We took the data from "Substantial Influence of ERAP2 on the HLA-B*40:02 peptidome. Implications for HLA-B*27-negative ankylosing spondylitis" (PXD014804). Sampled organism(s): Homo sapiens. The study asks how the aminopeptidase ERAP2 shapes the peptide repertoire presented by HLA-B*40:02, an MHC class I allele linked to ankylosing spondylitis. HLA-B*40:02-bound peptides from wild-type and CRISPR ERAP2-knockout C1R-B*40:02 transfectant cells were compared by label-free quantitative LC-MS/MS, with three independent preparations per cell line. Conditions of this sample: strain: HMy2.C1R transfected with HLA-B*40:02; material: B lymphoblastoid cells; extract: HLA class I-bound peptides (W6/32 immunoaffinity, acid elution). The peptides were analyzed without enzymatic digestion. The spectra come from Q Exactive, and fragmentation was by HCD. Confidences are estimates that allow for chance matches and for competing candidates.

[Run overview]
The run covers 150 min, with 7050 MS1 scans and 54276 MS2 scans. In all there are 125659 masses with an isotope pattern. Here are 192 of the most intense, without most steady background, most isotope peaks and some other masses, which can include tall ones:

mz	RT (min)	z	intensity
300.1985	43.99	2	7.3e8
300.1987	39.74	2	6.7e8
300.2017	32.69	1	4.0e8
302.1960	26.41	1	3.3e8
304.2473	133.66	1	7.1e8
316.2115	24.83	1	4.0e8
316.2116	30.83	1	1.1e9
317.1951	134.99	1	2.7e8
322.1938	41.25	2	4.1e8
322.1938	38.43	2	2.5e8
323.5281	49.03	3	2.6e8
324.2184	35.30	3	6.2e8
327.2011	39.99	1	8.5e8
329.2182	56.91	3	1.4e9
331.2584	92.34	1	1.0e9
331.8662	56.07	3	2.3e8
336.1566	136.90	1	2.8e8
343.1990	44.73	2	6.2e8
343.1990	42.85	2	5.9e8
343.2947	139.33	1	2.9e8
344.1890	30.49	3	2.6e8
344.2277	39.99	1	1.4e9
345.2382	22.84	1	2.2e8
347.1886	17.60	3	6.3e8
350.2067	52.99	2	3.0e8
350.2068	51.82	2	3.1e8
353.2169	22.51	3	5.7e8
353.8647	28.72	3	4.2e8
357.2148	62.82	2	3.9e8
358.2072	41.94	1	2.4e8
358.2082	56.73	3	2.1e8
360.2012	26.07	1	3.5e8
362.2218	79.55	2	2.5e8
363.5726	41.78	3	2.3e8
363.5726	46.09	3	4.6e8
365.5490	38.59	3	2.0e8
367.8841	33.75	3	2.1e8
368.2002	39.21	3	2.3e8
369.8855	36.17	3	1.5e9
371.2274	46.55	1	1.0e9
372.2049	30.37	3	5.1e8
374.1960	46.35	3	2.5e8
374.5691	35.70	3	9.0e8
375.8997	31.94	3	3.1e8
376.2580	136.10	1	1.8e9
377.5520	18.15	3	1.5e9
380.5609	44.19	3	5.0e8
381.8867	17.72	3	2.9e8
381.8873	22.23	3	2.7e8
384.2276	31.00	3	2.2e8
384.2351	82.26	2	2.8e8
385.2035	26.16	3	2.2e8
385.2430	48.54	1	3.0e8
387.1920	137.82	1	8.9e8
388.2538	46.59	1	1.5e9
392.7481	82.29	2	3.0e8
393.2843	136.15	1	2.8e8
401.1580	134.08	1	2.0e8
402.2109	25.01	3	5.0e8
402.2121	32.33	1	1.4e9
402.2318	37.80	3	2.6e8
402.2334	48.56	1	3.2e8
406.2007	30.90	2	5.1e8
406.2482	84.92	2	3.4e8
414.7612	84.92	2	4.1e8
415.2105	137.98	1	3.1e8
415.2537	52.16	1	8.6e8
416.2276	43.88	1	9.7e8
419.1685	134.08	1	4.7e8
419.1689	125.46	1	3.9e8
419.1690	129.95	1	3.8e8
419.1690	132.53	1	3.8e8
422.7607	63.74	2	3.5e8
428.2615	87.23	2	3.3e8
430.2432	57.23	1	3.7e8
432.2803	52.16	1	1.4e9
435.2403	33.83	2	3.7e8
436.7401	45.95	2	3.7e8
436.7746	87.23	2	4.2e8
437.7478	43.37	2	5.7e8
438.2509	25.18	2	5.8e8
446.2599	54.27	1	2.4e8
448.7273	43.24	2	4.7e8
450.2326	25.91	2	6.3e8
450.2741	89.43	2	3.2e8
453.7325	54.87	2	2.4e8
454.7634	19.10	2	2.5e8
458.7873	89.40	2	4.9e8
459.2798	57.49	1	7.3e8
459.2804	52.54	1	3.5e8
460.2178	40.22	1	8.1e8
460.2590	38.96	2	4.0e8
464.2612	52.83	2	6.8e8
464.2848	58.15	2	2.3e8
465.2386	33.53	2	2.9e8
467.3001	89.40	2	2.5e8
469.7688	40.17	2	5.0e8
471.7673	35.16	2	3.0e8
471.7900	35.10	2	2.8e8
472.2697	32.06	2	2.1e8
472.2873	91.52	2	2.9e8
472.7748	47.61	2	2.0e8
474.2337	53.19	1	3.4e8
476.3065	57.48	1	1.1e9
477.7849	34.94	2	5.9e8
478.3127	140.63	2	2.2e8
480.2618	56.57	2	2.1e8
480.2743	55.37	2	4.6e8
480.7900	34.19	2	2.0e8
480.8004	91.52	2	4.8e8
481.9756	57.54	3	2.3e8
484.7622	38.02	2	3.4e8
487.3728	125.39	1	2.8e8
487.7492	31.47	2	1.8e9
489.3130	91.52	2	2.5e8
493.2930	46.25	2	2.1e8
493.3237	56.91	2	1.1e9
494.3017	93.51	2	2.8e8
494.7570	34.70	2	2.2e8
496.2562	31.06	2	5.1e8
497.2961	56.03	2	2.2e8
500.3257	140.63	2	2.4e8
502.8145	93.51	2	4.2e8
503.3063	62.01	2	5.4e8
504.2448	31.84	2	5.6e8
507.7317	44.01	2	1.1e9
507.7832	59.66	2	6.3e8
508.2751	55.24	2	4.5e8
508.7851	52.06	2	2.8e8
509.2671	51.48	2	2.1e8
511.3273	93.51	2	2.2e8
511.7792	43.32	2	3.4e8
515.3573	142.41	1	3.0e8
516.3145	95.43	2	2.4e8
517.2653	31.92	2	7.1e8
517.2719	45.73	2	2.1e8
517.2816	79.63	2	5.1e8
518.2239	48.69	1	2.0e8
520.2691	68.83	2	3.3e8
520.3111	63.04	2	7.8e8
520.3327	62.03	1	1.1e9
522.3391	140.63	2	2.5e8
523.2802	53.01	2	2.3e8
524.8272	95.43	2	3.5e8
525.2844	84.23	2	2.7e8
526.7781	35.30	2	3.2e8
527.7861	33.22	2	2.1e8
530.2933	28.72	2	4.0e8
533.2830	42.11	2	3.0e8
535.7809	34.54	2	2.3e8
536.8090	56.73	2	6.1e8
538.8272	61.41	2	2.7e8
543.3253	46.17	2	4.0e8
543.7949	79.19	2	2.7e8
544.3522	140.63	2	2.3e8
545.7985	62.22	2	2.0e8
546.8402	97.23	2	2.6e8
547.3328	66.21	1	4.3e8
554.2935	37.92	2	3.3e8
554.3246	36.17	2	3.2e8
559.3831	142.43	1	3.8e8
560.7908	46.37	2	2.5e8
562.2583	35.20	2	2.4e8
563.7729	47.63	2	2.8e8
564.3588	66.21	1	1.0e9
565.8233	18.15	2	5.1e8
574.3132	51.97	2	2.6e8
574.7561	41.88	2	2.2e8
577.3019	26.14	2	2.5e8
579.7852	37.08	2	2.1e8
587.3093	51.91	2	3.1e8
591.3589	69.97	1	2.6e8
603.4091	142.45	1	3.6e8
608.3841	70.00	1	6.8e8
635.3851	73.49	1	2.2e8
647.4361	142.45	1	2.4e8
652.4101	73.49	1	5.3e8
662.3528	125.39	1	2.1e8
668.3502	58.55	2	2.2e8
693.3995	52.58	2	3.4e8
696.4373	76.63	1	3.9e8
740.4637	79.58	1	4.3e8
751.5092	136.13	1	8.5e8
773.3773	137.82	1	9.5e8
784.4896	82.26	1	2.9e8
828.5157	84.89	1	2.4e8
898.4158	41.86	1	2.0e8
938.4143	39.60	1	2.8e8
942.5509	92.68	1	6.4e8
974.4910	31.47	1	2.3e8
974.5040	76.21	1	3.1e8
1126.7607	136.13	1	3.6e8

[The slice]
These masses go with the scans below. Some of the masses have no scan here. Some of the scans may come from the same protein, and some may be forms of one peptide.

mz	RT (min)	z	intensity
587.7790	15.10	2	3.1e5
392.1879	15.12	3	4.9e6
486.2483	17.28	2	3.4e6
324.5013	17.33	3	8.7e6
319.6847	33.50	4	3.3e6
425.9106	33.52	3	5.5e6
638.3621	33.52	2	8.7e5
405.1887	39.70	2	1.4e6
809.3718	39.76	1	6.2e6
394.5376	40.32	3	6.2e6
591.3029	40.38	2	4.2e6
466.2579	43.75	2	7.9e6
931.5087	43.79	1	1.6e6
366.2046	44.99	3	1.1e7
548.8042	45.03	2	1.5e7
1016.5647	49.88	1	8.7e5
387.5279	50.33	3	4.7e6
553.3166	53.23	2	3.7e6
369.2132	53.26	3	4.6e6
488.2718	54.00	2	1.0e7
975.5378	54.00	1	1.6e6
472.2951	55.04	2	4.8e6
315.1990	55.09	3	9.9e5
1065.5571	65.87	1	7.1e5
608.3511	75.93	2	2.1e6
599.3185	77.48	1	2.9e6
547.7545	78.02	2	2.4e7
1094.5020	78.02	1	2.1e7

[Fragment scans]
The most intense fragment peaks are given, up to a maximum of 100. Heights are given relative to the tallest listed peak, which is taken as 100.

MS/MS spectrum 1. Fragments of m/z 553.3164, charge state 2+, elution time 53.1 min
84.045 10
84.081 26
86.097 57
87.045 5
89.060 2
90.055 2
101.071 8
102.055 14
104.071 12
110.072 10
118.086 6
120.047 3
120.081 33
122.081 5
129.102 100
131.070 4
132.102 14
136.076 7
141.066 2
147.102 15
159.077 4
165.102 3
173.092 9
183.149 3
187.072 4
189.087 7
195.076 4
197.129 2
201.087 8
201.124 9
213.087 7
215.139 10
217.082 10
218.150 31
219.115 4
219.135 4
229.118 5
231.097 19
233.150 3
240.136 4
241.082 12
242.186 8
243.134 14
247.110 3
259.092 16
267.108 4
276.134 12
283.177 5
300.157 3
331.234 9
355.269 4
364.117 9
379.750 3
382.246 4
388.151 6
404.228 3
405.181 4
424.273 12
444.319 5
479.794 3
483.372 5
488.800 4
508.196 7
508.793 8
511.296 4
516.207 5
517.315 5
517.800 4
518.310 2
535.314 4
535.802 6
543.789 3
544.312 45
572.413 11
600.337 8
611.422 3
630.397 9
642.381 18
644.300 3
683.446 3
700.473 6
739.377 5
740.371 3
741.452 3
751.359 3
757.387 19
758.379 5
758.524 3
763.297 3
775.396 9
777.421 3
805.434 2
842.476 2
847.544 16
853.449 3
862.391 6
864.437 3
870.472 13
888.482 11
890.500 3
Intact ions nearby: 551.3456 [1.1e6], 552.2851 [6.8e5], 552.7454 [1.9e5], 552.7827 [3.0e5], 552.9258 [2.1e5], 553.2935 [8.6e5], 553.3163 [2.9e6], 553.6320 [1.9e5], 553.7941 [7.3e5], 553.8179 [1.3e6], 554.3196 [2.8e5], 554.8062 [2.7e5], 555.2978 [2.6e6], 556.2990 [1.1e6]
Candidates, best first: {"EEFQKILKA": 0.99}
Protein: Protein MCM10 homolog (MCM10, Q7L590)
Fragment ions:
  84.045 imm E-H2O
  84.081 imm K-NH3
  86.097 imm L/I
  90.055 y1
  101.071 imm Q
  102.055 a1
  120.081 imm F
  201.124 y2-NH3
  218.150 y2
  231.097 a2
  241.082 b2-H2O
  242.186 internal KI
  259.092 b2
  276.134 internal FQ
  331.234 y3
  355.269 internal KIL
  388.151 b3-H2O
  404.228 internal FQK
  424.273 y7^2
  444.319 y4
  479.794 y8-H2O^2
  488.800 y8^2
  508.793 b8^2
  516.207 b4-H2O
  517.315 internal FQKI
  544.312 prec-H2O^2
  572.413 y5
  644.300 b5-H2O
  683.446 y6-NH3
  700.473 y6
  757.387 b6-H2O
  758.379 b6-NH3
  775.396 b6
  847.544 y7
  870.472 b7-H2O
  888.482 b7

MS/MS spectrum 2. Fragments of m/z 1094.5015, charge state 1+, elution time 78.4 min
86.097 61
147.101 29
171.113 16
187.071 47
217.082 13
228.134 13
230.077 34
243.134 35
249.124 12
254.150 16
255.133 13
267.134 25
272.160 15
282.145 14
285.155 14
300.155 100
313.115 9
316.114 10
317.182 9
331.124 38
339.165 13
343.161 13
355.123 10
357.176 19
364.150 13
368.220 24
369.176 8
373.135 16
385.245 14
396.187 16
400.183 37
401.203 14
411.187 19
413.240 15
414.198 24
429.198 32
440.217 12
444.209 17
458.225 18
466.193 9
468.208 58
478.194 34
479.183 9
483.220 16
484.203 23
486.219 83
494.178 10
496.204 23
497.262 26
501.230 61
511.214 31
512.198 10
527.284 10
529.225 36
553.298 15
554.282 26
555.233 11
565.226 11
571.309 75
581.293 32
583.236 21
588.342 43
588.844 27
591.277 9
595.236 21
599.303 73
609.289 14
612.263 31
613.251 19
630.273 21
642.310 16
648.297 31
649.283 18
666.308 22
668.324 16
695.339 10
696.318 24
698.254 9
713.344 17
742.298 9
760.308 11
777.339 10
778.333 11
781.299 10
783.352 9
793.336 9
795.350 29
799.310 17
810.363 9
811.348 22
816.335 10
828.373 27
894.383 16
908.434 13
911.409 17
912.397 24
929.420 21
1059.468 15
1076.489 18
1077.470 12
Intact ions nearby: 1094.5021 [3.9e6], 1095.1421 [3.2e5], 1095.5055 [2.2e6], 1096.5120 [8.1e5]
Candidates, best first: {"GEIEGLNDTF": 0.99}
Protein: Acidic leucine-rich nuclear phosphoprotein 32 family member E (ANP32E, Q9BTT0)
Fragment ions:
  86.097 imm L/I
  171.113 internal GL
  187.071 b2
  217.082 internal DT
  228.134 internal LN
  230.077 internal ND
  243.134 internal EI
  249.124 y2-H2O
  267.134 y2
  272.160 a3
  285.155 internal GLN
  300.155 b3
  313.115 internal NDT-H2O
  331.124 internal NDT
  343.161 internal LND
  364.150 y3-H2O
  400.183 internal GLND
  401.203 a4
  413.240 internal IEGL
  414.198 internal EGLN
  429.198 b4
  444.209 internal LNDT
  458.225 a5
  468.208 b5-H2O
  478.194 y4-H2O
  486.219 b5
  496.204 y4
  571.309 a6
  581.293 b6-H2O
  591.277 y5-H2O
  599.303 b6
  609.289 y5
  648.297 y6-H2O
  649.283 y6-NH3
  666.308 y6
  695.339 b7-H2O
  696.318 b7-NH3
  713.344 b7
  777.339 y7-H2O
  778.333 y7-NH3
  795.350 y7
  810.363 b8-H2O
  811.348 b8-NH3
  828.373 b8
  908.434 y8
  911.409 b9-H2O
  912.397 b9-NH3
  929.420 b9
  1076.489 prec-H2O
  1077.470 prec-NH3

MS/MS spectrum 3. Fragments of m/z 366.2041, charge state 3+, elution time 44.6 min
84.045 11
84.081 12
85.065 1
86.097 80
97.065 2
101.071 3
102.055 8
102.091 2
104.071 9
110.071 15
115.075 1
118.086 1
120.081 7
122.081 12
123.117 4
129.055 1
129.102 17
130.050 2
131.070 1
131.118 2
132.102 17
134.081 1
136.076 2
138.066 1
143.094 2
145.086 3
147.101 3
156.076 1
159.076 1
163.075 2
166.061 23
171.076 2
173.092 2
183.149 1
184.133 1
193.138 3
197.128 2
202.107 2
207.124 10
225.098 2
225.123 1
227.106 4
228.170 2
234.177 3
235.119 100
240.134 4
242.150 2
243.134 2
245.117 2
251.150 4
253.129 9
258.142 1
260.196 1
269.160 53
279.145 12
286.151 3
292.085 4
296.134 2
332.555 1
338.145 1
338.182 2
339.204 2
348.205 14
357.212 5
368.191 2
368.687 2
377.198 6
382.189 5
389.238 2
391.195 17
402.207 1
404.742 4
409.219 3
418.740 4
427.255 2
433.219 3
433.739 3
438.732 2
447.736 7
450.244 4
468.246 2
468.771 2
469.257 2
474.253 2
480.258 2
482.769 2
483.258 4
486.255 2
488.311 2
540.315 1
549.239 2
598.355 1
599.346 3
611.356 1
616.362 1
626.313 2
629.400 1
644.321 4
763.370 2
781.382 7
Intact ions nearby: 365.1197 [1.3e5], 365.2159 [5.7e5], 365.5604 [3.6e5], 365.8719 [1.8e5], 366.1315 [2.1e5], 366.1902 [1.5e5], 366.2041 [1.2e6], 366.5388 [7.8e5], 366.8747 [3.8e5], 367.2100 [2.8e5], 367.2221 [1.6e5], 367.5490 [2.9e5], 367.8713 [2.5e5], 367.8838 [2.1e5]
Candidates, best first: {"KEVEASHLAL": 0.99}
Protein: TNF receptor-associated factor 1 (TRAF1, Q13077)
Fragment ions:
  84.045 imm E-H2O
  84.081 imm K-NH3
  86.097 imm L/I
  102.055 imm E
  110.071 imm H
  132.102 y1
  159.076 internal AS
  225.098 internal SH
  235.119 b4-NH3^2
  240.134 b2-H2O
  251.150 internal HL
  258.142 b2
  279.145 b5^2
  296.134 internal ASH
  338.182 internal SHL
  339.204 b3-H2O
  357.212 b3
  382.189 b7-H2O^2
  391.195 b7^2
  409.219 internal ASHL
  438.732 b8-H2O^2
  447.736 b8^2
  468.246 b4-H2O
  474.253 b9-H2O^2
  483.258 b9^2
  486.255 b4
  540.315 y5
  611.356 y6
  626.313 b6-H2O
  644.321 b6
  763.370 b7-H2O
  781.382 b7

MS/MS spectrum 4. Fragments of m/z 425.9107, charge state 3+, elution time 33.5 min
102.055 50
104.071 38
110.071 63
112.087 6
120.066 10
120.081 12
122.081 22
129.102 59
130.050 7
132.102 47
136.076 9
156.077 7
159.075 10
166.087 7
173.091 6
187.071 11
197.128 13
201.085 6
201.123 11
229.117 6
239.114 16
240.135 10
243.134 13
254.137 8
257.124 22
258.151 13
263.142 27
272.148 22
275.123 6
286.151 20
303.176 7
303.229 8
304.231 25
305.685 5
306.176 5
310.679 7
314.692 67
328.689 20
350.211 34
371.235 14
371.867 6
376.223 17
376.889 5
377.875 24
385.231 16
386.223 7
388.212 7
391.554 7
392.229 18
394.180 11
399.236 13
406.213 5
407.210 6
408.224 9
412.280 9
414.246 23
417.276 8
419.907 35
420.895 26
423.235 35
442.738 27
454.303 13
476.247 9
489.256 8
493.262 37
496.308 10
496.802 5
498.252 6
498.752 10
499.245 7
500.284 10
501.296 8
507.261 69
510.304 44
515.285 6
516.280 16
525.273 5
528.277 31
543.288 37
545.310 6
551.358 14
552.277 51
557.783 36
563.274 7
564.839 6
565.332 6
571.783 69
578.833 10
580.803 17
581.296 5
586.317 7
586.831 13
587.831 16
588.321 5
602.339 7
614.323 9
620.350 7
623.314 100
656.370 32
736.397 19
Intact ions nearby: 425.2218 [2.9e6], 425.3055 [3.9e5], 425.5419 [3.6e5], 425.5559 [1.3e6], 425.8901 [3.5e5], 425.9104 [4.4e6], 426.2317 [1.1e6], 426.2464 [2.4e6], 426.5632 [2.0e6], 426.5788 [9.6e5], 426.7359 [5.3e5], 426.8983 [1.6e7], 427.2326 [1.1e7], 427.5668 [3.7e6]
Candidates, best first: {"REIEKLLHHT": 0.99}
Protein: Angiogenic factor with G patch and FHA domains 1 (AGGF1, Q8N302)
Fragment ions:
  102.055 y1-H2O
  110.071 imm H
  112.087 imm R-NH3
  120.066 y1
  239.114 y2-H2O
  254.137 y4^2
  257.124 y2
  286.151 b2
  310.679 y5^2
  328.689 b5^2
  376.223 b6-H2O^2
  385.231 b6^2
  394.180 y3
  399.236 b3
  419.907 prec-H2O^3
  489.256 y4-H2O
  500.284 a4
  501.296 b8-H2O^2
  510.304 b8^2
  528.277 b4
  578.833 b9^2
  602.339 y5-H2O
  620.350 y5
  656.370 b5
Looks chimeric with: REKEIAETRF, 3+, precursor 426.90. Ions: y1 166.087, b3 414.246, y3 423.235, b4 543.288, y4 552.277, y5 623.314, y6 736.397

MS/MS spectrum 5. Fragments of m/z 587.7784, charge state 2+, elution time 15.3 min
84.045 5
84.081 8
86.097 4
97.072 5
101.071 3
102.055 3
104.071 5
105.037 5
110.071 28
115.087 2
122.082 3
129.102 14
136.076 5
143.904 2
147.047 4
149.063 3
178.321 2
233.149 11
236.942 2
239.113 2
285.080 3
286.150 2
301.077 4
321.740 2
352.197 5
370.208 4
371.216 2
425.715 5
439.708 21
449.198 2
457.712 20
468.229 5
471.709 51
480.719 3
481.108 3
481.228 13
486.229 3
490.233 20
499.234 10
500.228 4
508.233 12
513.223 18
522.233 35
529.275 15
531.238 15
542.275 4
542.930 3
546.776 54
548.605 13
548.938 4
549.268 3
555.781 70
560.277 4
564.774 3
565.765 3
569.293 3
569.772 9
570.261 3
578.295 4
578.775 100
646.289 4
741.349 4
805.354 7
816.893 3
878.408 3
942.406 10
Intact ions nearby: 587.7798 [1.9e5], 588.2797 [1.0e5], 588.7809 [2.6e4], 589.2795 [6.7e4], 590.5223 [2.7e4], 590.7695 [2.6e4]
Candidates, best first: {"REKDM(ox)EHTL": 0.95}
Protein: Angiogenic factor with G patch and FHA domains 1 (AGGF1, Q8N302)
Fragment ions:
  84.045 imm E-H2O
  84.081 imm K-NH3
  86.097 imm L/I
  102.055 imm E
  110.071 imm H
  233.149 y2
  239.113 internal HT
  286.150 b2
  352.197 y3-H2O
  370.208 y3
  471.709 b7^2
  513.223 b8-H2O^2
  522.233 b8^2
  529.275 b4
  555.781 prec-CH4SO^2
  578.775 prec-H2O^2
  646.289 y5
  741.349 b6-CH4SO
  805.354 b6
  878.408 b7-CH4SO
  942.406 b7

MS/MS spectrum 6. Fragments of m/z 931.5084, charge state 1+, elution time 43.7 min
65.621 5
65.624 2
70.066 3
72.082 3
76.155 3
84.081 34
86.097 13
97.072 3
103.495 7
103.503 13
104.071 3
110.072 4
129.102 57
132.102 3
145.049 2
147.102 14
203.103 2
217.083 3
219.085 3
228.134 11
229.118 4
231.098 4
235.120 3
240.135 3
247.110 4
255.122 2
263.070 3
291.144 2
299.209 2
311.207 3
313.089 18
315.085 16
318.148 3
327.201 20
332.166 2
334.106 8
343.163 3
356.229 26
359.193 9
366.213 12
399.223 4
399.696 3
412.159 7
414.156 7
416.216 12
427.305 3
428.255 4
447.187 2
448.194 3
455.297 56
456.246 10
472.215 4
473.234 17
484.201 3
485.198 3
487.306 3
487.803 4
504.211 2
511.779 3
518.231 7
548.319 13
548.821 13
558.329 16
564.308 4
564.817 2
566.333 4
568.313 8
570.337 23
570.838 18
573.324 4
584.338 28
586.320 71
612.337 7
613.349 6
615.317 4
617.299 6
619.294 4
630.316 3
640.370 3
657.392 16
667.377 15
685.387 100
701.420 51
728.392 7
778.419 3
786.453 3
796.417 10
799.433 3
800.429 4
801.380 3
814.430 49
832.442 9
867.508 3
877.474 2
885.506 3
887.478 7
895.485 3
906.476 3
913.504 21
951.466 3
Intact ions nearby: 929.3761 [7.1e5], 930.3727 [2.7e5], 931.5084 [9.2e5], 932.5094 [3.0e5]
Candidates, best first: {"TEKGGLVEV": 0.99}
Protein: AT-rich interactive domain-containing protein 3A (ARID3A, Q99856)
Fragment ions:
  72.082 imm V
  84.081 imm K-NH3
  86.097 imm L/I
  203.103 a2
  228.134 internal GGL
  229.118 y2-H2O
  231.098 b2
  327.201 internal GGLV
  356.229 internal KGGL
  359.193 b3
  399.223 internal GLVE
  416.216 b4
  473.234 b5
  558.329 a6
  568.313 b6-H2O
  573.324 y6
  586.320 b6
  657.392 a7
  667.377 b7-H2O
  685.387 b7
  701.420 y7
  796.417 b8-H2O
  814.430 b8
  913.504 prec-H2O

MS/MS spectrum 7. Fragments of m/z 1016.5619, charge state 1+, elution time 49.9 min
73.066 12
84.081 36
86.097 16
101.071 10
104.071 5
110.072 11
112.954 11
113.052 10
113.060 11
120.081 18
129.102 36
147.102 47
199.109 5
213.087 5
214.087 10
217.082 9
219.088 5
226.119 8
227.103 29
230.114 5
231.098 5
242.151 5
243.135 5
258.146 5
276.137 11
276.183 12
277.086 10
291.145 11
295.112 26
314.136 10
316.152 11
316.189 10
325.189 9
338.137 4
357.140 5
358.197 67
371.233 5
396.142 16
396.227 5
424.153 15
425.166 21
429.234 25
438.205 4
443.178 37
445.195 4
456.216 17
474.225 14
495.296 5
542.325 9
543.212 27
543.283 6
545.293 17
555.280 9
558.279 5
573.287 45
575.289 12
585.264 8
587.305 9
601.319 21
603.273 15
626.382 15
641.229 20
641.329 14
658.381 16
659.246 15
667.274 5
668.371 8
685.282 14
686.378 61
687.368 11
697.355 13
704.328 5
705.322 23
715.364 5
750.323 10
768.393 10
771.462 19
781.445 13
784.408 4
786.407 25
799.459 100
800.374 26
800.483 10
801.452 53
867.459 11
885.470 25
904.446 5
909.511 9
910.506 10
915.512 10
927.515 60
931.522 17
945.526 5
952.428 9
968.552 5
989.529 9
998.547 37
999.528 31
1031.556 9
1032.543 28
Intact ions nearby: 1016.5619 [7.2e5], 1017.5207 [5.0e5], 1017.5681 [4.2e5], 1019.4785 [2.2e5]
Candidates, best first: {"KESEVLLQA": 0.98}
Protein: Centriolin (CNTRL, Q7Z7A1)
Fragment ions:
  84.081 imm K-NH3
  86.097 imm L/I
  101.071 imm Q
  258.146 b2
  316.152 internal SEV
  429.234 internal SEVL
  445.195 internal ESEV
  456.216 b4-H2O
  474.225 b4
  545.293 a5
  555.280 b5-H2O
  573.287 b5
  658.381 a6
  668.371 b6-H2O
  686.378 b6
  771.462 a7
  781.445 b7-H2O
  799.459 b7
  909.511 b8-H2O
  910.506 b8-H2O iso1
  927.515 b8
  998.547 prec-H2O
  999.528 prec-NH3

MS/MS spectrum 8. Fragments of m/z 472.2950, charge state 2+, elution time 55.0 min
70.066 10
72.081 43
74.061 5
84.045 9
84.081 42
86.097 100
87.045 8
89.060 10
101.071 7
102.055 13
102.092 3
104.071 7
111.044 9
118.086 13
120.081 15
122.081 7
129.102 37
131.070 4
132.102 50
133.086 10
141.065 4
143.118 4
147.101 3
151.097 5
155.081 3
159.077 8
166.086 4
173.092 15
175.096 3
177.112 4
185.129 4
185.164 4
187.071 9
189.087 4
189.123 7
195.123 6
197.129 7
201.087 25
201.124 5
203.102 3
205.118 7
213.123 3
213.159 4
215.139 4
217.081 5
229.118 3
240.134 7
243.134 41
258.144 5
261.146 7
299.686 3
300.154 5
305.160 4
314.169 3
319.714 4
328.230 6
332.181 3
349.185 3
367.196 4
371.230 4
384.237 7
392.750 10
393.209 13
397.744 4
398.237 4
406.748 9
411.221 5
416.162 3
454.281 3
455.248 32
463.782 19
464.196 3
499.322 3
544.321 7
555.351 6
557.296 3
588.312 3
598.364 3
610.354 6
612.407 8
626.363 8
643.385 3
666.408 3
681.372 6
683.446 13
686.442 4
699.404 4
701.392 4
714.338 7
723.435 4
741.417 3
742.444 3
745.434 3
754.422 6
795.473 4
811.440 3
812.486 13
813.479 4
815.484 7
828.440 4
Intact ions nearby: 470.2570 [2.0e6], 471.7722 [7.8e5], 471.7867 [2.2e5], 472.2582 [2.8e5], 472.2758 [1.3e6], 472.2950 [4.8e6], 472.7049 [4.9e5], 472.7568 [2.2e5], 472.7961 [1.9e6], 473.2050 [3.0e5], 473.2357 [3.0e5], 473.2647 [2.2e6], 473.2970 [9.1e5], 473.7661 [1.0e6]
Candidates, best first: {"KEKLLAEL": 0.90, "KEKLLAEI": 0.10}
Protein: TNF receptor-associated factor 1 (TRAF1, Q13077) (or a close relative)
Fragment ions, assuming the first:
  84.045 imm E-H2O
  84.081 imm K-NH3
  86.097 imm L/I
  102.055 imm E
  132.102 y1
  240.134 b2-H2O
  243.134 y2-H2O
  258.144 b2
  261.146 y2
  314.169 y3-H2O
  332.181 y3
  371.230 internal EKL
  397.744 b7-H2O^2
  398.237 b7-NH3^2
  406.748 b7^2
  463.782 prec-NH3^2
  499.322 b4
  612.407 b5
  666.408 b6-NH3
  683.446 b6
  686.442 y6
  812.486 b7
  815.484 y7

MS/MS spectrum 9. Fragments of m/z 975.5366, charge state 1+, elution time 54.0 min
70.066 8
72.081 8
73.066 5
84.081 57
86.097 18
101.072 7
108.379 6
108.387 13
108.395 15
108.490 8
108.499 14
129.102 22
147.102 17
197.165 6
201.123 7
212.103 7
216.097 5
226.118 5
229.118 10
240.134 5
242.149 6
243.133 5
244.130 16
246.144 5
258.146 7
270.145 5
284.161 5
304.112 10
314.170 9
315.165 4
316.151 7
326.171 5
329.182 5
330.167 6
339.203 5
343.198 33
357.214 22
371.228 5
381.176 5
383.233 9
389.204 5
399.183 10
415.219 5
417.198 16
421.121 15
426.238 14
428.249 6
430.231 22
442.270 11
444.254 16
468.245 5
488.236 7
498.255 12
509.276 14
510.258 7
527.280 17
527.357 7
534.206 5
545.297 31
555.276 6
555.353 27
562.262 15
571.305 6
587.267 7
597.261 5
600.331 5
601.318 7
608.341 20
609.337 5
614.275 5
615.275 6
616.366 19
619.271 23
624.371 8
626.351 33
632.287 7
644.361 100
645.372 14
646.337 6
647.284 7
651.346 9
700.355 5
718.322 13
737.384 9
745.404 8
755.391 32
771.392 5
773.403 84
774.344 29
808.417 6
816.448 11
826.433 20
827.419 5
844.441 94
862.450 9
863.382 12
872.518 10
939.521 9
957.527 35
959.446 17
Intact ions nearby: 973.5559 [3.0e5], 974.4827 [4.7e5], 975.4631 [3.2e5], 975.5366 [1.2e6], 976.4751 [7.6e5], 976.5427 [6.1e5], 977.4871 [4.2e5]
Candidates, best first: {"KDLSTVEAL": 0.95}
Protein: Acidic leucine-rich nuclear phosphoprotein 32 family member E (ANP32E, Q9BTT0)
Fragment ions:
  72.081 imm V
  84.081 imm K-NH3
  86.097 imm L/I
  244.130 b2
  314.170 y3-H2O
  316.151 internal DLS
  330.167 internal TVE
  357.214 b3
  417.198 internal DLST
  426.238 b4-H2O
  444.254 b4
  527.280 b5-H2O
  545.297 b5
  601.318 y6-H2O
  616.366 a6
  626.351 b6-H2O
  644.361 b6
  755.391 b7-H2O
  773.403 b7
  816.448 a8
  826.433 b8-H2O
  827.419 b8-NH3
  844.441 b8
  957.527 prec-H2O

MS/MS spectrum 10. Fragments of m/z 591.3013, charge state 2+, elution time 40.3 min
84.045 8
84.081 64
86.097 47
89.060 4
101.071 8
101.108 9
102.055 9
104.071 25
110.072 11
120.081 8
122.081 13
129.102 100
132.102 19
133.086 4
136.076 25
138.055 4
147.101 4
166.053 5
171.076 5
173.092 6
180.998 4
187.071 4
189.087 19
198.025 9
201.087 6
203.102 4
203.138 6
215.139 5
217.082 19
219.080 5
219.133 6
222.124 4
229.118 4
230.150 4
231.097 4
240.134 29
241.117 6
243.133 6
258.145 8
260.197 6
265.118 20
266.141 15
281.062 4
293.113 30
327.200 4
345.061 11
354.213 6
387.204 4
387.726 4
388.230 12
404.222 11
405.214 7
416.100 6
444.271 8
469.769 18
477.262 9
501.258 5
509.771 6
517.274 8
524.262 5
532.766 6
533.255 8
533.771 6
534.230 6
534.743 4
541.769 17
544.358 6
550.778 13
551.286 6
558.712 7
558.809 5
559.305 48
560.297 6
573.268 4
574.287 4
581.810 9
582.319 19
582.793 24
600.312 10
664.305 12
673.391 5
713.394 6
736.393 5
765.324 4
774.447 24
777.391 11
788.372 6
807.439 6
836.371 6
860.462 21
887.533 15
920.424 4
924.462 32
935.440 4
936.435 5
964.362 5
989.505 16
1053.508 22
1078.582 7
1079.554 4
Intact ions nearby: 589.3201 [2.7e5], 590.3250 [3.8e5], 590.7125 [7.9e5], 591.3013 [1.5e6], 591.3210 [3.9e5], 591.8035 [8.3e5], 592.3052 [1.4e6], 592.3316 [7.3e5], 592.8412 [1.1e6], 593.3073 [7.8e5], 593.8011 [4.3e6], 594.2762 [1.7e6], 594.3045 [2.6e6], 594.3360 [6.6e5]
Candidates, best first: {"KEFLM(ox)ENRV": 0.99}
Protein: CST complex subunit STN1 (STN1, Q9H668)
Fragment ions:
  84.045 imm E-H2O
  84.081 imm K-NH3
  86.097 imm L/I
  101.108 a1
  102.055 imm E
  120.081 imm F
  230.150 a2
  240.134 b2-H2O
  241.117 b2-NH3
  258.145 b2
  387.204 b3-H2O
  388.230 y3
  405.214 b3
  517.274 y4
  532.766 b8^2
  559.305 prec-CH4SO^2
  582.793 prec-NH3^2
  600.312 y5-CH4SO
  664.305 y5
  713.394 y6-CH4SO
  777.391 y6
  860.462 y7-CH4SO
  924.462 y7
  989.505 y8-CH4SO
  1053.508 y8

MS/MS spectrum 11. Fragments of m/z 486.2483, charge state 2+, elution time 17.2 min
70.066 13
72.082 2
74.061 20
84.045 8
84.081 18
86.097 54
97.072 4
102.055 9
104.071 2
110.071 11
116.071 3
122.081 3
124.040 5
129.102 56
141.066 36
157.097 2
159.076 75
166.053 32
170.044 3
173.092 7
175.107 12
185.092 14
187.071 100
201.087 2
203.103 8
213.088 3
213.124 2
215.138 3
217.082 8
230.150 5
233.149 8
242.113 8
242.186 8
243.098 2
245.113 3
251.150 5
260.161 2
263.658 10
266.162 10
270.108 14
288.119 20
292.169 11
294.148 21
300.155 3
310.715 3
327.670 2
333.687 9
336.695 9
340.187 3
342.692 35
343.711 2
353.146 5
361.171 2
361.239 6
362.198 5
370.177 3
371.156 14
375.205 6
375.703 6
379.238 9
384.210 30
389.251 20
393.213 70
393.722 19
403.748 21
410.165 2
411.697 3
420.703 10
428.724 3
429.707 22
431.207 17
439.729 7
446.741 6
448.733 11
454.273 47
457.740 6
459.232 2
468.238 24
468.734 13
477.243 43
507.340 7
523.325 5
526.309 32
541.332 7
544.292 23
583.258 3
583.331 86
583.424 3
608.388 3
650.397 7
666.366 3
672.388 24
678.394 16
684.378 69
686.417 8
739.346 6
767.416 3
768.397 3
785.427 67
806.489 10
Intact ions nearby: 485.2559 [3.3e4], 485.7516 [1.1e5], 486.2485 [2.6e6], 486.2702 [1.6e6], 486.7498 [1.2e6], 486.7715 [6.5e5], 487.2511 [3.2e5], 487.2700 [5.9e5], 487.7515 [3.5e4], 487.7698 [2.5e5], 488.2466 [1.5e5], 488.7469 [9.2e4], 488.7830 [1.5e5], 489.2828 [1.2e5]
Candidates, best first: {"GETTGHRTL": 0.99}
Protein: Ubiquinone biosynthesis protein COQ4 homolog, mitochondrial (COQ4, Q9Y3A0)
Fragment ions:
  74.061 imm T
  84.045 imm E-H2O
  86.097 imm L/I
  102.055 imm E
  110.071 imm H
  159.076 a2
  175.107 internal TT-CO
  185.092 internal TT-H2O
  187.071 b2
  203.103 internal TT
  215.138 y2-H2O
  233.149 y2
  263.658 y4^2
  270.108 b3-H2O
  288.119 b3
  292.169 y5^2
  333.687 y6-H2O^2
  342.692 y6^2
  361.171 b7-H2O^2
  370.177 b7^2
  371.156 b4-H2O
  384.210 y7-H2O^2
  389.251 y3
  393.213 y7^2
  411.697 b8-H2O^2
  420.703 b8^2
  448.733 y8-H2O^2
  457.740 y8^2
  477.243 prec-H2O^2
  526.309 y4
  583.331 y5
  666.366 y6-H2O
  684.378 y6
  739.346 b7
  767.416 y7-H2O
  768.397 y7-NH3
  785.427 y7
Looks chimeric with: GEIKIHKM(ox), 2+, precursor 486.27. Ions: y1 166.053, y2 294.148, b3 300.155, y3 431.207, b5 541.332, y4 544.292, y5 672.388, b6 678.394, b7 806.489

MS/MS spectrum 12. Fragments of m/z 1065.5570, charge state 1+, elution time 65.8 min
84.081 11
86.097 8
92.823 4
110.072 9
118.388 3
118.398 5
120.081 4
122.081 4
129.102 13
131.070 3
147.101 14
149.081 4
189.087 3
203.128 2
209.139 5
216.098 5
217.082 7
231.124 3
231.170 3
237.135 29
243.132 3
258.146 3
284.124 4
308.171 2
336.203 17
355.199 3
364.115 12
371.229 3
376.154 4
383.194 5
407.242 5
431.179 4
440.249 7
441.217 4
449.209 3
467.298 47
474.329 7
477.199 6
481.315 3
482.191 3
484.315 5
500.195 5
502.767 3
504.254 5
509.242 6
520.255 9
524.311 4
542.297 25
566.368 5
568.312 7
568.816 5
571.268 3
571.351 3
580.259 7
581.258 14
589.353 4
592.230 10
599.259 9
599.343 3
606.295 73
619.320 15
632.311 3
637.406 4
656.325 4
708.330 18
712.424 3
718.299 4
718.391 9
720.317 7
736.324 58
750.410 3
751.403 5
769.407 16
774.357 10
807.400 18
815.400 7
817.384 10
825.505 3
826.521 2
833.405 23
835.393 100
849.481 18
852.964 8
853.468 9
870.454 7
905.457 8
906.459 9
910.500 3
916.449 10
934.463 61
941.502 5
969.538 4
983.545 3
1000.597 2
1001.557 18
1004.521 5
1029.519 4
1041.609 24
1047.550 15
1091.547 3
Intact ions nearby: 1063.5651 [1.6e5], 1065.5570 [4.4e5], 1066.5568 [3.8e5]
Candidates, best first: {"SEPDAVHVVL": 0.99}
Protein: Glutamine amidotransferase-like class 1 domain-containing protein 1 (GATD1, Q8NB37)
Fragment ions:
  86.097 imm L/I
  110.072 imm H
  189.087 a2
  217.082 b2
  231.170 y2
  284.124 internal PDA
  308.171 internal AVH
  336.203 internal VHV
  383.194 internal PDAV
  407.242 internal AVHV
  467.298 y4
  482.191 b5-H2O
  500.195 b5
  520.255 internal PDAVH
  566.368 y5
  581.258 b6-H2O
  619.320 internal PDAVHV
  637.406 y6
  708.330 a7
  736.324 b7
  807.400 a8
  817.384 b8-H2O
  835.393 b8
  849.481 y8
  916.449 b9-H2O
  934.463 b9
  1047.550 prec-H2O

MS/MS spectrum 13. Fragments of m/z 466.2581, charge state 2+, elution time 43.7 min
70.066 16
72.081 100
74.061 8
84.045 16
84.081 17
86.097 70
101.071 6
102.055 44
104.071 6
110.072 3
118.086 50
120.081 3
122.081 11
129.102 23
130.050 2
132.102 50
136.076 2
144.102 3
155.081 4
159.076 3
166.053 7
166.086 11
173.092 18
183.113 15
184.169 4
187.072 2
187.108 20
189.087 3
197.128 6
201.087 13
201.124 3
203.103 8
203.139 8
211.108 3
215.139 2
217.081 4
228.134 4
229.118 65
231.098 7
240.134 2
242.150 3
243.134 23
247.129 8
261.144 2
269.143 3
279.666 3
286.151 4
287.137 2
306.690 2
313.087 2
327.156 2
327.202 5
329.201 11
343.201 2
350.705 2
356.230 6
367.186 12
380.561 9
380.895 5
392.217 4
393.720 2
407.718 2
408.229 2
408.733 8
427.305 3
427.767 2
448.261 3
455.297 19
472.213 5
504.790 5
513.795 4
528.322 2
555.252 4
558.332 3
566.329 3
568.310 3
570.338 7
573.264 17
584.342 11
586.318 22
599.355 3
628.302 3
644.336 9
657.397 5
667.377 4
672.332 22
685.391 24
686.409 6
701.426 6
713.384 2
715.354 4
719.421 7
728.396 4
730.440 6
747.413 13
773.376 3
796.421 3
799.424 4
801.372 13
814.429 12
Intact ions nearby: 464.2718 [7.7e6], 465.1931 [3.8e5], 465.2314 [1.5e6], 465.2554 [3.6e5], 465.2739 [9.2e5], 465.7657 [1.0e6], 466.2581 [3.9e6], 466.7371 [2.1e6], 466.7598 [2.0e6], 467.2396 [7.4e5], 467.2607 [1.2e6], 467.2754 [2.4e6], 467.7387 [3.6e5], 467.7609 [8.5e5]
The same neutral mass as scan 6, in a different charge state and at about the same time. Shared peaks include scan 6's b2, b6, b7, b8 and y7.
Candidates, best first: {"TEKGGLVEV": 0.95}
Protein: AT-rich interactive domain-containing protein 3A (ARID3A, Q99856)
Fragment ions:
  72.081 imm V
  74.061 a1
  84.045 imm E-H2O
  84.081 imm K-NH3
  86.097 imm L/I
  102.055 imm E
  118.086 y1
  203.103 a2
  228.134 internal GGL
  229.118 y2-H2O
  231.098 b2
  247.129 y2
  327.202 internal GGLV
  343.201 b7^2
  356.230 internal KGGL
  407.718 b8^2
  568.310 b6-H2O
  586.318 b6
  657.397 a7
  667.377 b7-H2O
  685.391 b7
  701.426 y7
  796.421 b8-H2O
  814.429 b8

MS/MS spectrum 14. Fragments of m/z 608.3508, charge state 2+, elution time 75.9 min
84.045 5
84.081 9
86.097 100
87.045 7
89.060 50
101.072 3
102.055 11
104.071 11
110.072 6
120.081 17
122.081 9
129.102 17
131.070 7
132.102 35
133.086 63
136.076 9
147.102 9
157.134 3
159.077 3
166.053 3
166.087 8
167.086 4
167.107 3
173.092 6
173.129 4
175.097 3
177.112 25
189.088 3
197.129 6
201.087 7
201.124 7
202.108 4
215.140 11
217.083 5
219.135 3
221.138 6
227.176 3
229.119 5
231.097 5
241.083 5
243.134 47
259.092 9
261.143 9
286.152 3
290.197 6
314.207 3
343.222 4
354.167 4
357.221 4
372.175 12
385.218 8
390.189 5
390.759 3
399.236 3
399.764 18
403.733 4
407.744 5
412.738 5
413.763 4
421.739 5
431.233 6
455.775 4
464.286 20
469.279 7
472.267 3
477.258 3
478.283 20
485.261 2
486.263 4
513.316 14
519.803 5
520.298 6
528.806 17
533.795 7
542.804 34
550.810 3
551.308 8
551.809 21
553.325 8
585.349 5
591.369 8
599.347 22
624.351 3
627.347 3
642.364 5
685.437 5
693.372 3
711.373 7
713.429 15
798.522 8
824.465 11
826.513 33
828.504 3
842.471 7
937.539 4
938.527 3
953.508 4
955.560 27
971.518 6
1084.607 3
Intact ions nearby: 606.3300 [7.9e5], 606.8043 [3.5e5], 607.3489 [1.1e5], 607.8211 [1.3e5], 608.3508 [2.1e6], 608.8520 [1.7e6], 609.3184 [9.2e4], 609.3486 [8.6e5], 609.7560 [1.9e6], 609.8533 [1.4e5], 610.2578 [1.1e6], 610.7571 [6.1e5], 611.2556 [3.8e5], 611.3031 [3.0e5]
Candidates, best first: {"REVKSLLEEL": 0.99}
Protein: Centriolin (CNTRL, Q7Z7A1)
Fragment ions:
  84.045 imm E-H2O
  84.081 imm K-NH3
  86.097 imm L/I
  102.055 imm E
  132.102 y1
  173.129 internal SL-CO
  201.124 internal SL
  227.176 internal LL
  229.119 internal EV
  231.097 internal EE-CO
  241.083 internal EE-H2O
  243.134 y2-H2O
  259.092 internal EE
  261.143 y2
  286.152 b2
  314.207 internal SLL
  357.221 b6^2
  372.175 y3-H2O
  385.218 b3
  390.189 y3
  413.763 b7^2
  469.279 b8-H2O^2
  478.283 b8^2
  485.261 y4-H2O
  513.316 b4
  533.795 b9-H2O^2
  542.804 b9^2
  599.347 prec-H2O^2
  685.437 a6
  713.429 b6
  798.522 a7
  826.513 b7
  937.539 b8-H2O
  938.527 b8-NH3
  955.560 b8
  1084.607 b9

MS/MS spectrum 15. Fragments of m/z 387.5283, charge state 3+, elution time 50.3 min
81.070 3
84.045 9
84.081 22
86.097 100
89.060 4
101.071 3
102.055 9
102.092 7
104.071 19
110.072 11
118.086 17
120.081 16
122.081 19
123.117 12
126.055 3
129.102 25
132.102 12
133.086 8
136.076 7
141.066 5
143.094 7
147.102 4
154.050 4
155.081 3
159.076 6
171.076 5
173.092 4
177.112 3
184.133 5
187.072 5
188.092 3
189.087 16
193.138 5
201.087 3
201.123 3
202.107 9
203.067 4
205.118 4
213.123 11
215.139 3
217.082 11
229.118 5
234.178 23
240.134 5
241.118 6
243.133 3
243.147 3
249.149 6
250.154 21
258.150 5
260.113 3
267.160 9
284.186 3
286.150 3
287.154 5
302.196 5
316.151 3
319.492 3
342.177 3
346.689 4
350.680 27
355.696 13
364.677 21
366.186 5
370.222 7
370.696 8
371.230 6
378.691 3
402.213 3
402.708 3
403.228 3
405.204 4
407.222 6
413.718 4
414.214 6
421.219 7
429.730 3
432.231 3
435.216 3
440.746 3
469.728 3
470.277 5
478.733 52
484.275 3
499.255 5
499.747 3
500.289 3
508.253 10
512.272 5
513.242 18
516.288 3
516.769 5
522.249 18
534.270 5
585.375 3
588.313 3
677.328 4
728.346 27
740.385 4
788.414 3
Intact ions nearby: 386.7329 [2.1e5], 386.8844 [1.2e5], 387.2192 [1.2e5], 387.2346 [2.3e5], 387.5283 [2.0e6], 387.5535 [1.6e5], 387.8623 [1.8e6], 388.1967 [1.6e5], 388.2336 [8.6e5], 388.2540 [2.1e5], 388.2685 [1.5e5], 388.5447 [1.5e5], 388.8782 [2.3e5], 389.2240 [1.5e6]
Candidates, best first: {"SEARFHIDSV": 0.98}
Protein: Leukocyte-associated immunoglobulin-like receptor 2 (LAIR2, Q6ISS4)
Fragment ions:
  84.045 imm E-H2O
  86.097 imm L/I
  102.055 imm E
  110.072 imm H
  118.086 y1
  120.081 imm F
  189.087 a2
  205.118 y2
  217.082 b2
  316.151 internal IDS
  364.677 b6^2
  421.219 b7^2
  469.728 b8-H2O^2
  478.733 b8^2
  512.272 internal ARFH
  513.242 b9-H2O^2
  522.249 b9^2
  728.346 b6

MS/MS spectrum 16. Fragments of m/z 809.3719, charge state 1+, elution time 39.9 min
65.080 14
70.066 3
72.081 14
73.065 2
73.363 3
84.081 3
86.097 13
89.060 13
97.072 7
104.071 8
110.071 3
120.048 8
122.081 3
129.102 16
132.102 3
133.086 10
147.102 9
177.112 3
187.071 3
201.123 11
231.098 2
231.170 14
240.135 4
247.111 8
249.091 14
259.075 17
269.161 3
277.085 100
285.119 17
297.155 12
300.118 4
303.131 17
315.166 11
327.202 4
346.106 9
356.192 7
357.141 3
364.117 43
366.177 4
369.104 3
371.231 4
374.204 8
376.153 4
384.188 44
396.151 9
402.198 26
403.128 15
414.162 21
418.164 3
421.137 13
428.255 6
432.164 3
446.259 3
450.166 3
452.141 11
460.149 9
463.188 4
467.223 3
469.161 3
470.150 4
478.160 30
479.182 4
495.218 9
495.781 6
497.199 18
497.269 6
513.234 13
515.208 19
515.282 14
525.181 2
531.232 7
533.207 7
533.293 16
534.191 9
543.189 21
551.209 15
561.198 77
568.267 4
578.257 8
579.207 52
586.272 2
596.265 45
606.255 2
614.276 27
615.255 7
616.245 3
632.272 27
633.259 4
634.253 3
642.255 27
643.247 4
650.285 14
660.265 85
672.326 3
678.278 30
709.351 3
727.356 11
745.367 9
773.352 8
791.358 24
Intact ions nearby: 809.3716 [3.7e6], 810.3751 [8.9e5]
Candidates, best first: {"M(ox)ESGGTVL": 0.99}
Protein: Protein SGT1 homolog (SUGT1, Q9Y2Z0)
Fragment ions:
  72.081 imm V
  86.097 imm L/I
  120.048 a1
  132.102 y1
  201.123 internal TV
  231.170 y2
  249.091 a2
  277.085 b2
  300.118 b3-CH4SO
  303.131 internal SGGT
  315.166 internal GGTV
  357.141 b4-CH4SO
  364.117 b3
  371.231 y4-H2O
  403.128 b4-H2O
  414.162 b5-CH4SO
  421.137 b4
  428.255 y5-H2O
  446.259 y5
  450.166 a5
  460.149 b5-H2O
  478.160 b5
  515.208 b6-CH4SO
  515.282 y6-H2O
  533.293 y6
  551.209 a6
  561.198 b6-H2O
  579.207 b6
  614.276 b7-CH4SO
  650.285 a7
  660.265 b7-H2O
  678.278 b7
  745.367 prec-CH4SO
  791.358 prec-H2O

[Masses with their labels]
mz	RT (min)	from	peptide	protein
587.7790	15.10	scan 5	REKDM(ox)EHTL	AGGF1
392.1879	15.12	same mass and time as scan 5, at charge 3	REKDM(ox)EHTL	AGGF1
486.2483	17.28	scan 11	GETTGHRTL	COQ4
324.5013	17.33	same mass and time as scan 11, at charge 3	GETTGHRTL	COQ4
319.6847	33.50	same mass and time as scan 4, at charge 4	REIEKLLHHT	AGGF1
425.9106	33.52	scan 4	REIEKLLHHT	AGGF1
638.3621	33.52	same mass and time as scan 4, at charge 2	REIEKLLHHT	AGGF1
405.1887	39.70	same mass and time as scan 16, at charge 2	M(ox)ESGGTVL	SUGT1
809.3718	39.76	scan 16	M(ox)ESGGTVL	SUGT1
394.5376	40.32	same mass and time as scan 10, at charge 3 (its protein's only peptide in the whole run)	KEFLM(ox)ENRV	STN1 (rests on one peptide)
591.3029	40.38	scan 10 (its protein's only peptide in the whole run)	KEFLM(ox)ENRV	STN1 (rests on one peptide)
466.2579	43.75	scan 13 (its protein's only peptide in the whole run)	TEKGGLVEV	ARID3A (rests on one peptide)
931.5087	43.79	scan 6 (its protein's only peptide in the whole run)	TEKGGLVEV	ARID3A (rests on one peptide)
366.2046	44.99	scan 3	KEVEASHLAL	TRAF1
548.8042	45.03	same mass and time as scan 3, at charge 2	KEVEASHLAL	TRAF1
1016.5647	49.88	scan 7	KESEVLLQA	CNTRL
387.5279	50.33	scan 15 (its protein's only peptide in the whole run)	SEARFHIDSV	LAIR2 (rests on one peptide)
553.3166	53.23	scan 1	EEFQKILKA	MCM10
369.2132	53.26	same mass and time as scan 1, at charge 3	EEFQKILKA	MCM10
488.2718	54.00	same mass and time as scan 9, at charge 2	KDLSTVEAL	ANP32E
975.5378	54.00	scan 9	KDLSTVEAL	ANP32E
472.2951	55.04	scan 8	KEKLLAEL	TRAF1 (or a close relative)
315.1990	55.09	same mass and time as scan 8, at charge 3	KEKLLAEL	TRAF1 (or a close relative)
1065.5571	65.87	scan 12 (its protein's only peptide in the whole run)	SEPDAVHVVL	GATD1 (rests on one peptide)
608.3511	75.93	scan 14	REVKSLLEEL	CNTRL
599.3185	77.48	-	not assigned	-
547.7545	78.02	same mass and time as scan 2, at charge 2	GEIEGLNDTF	ANP32E
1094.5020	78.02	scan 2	GEIEGLNDTF	ANP32E

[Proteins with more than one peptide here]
- Scans 2 and 9: 2 peptides of Acidic leucine-rich nuclear phosphoprotein 32 family member E (ANP32E, Q9BTT0). These scans cover residues 32-41 and 101-109 of its 268 residues.
- Scans 3 and 8: 2 peptides of TNF receptor-associated factor 1 (TRAF1, Q13077). These scans cover residues 183-190 and 206-215 of its 416 residues. 1 of the peptides could also come from a close relative.
- Scans 4 and 5: 2 peptides of Angiogenic factor with G patch and FHA domains 1 (AGGF1, Q8N302). These scans cover residues 44-53 and 438-446 of its 714 residues.
- Scans 7 and 14: 2 peptides of Centriolin (CNTRL, Q7Z7A1). These scans cover residues 1569-1577 and 1643-1652 of its 2325 residues.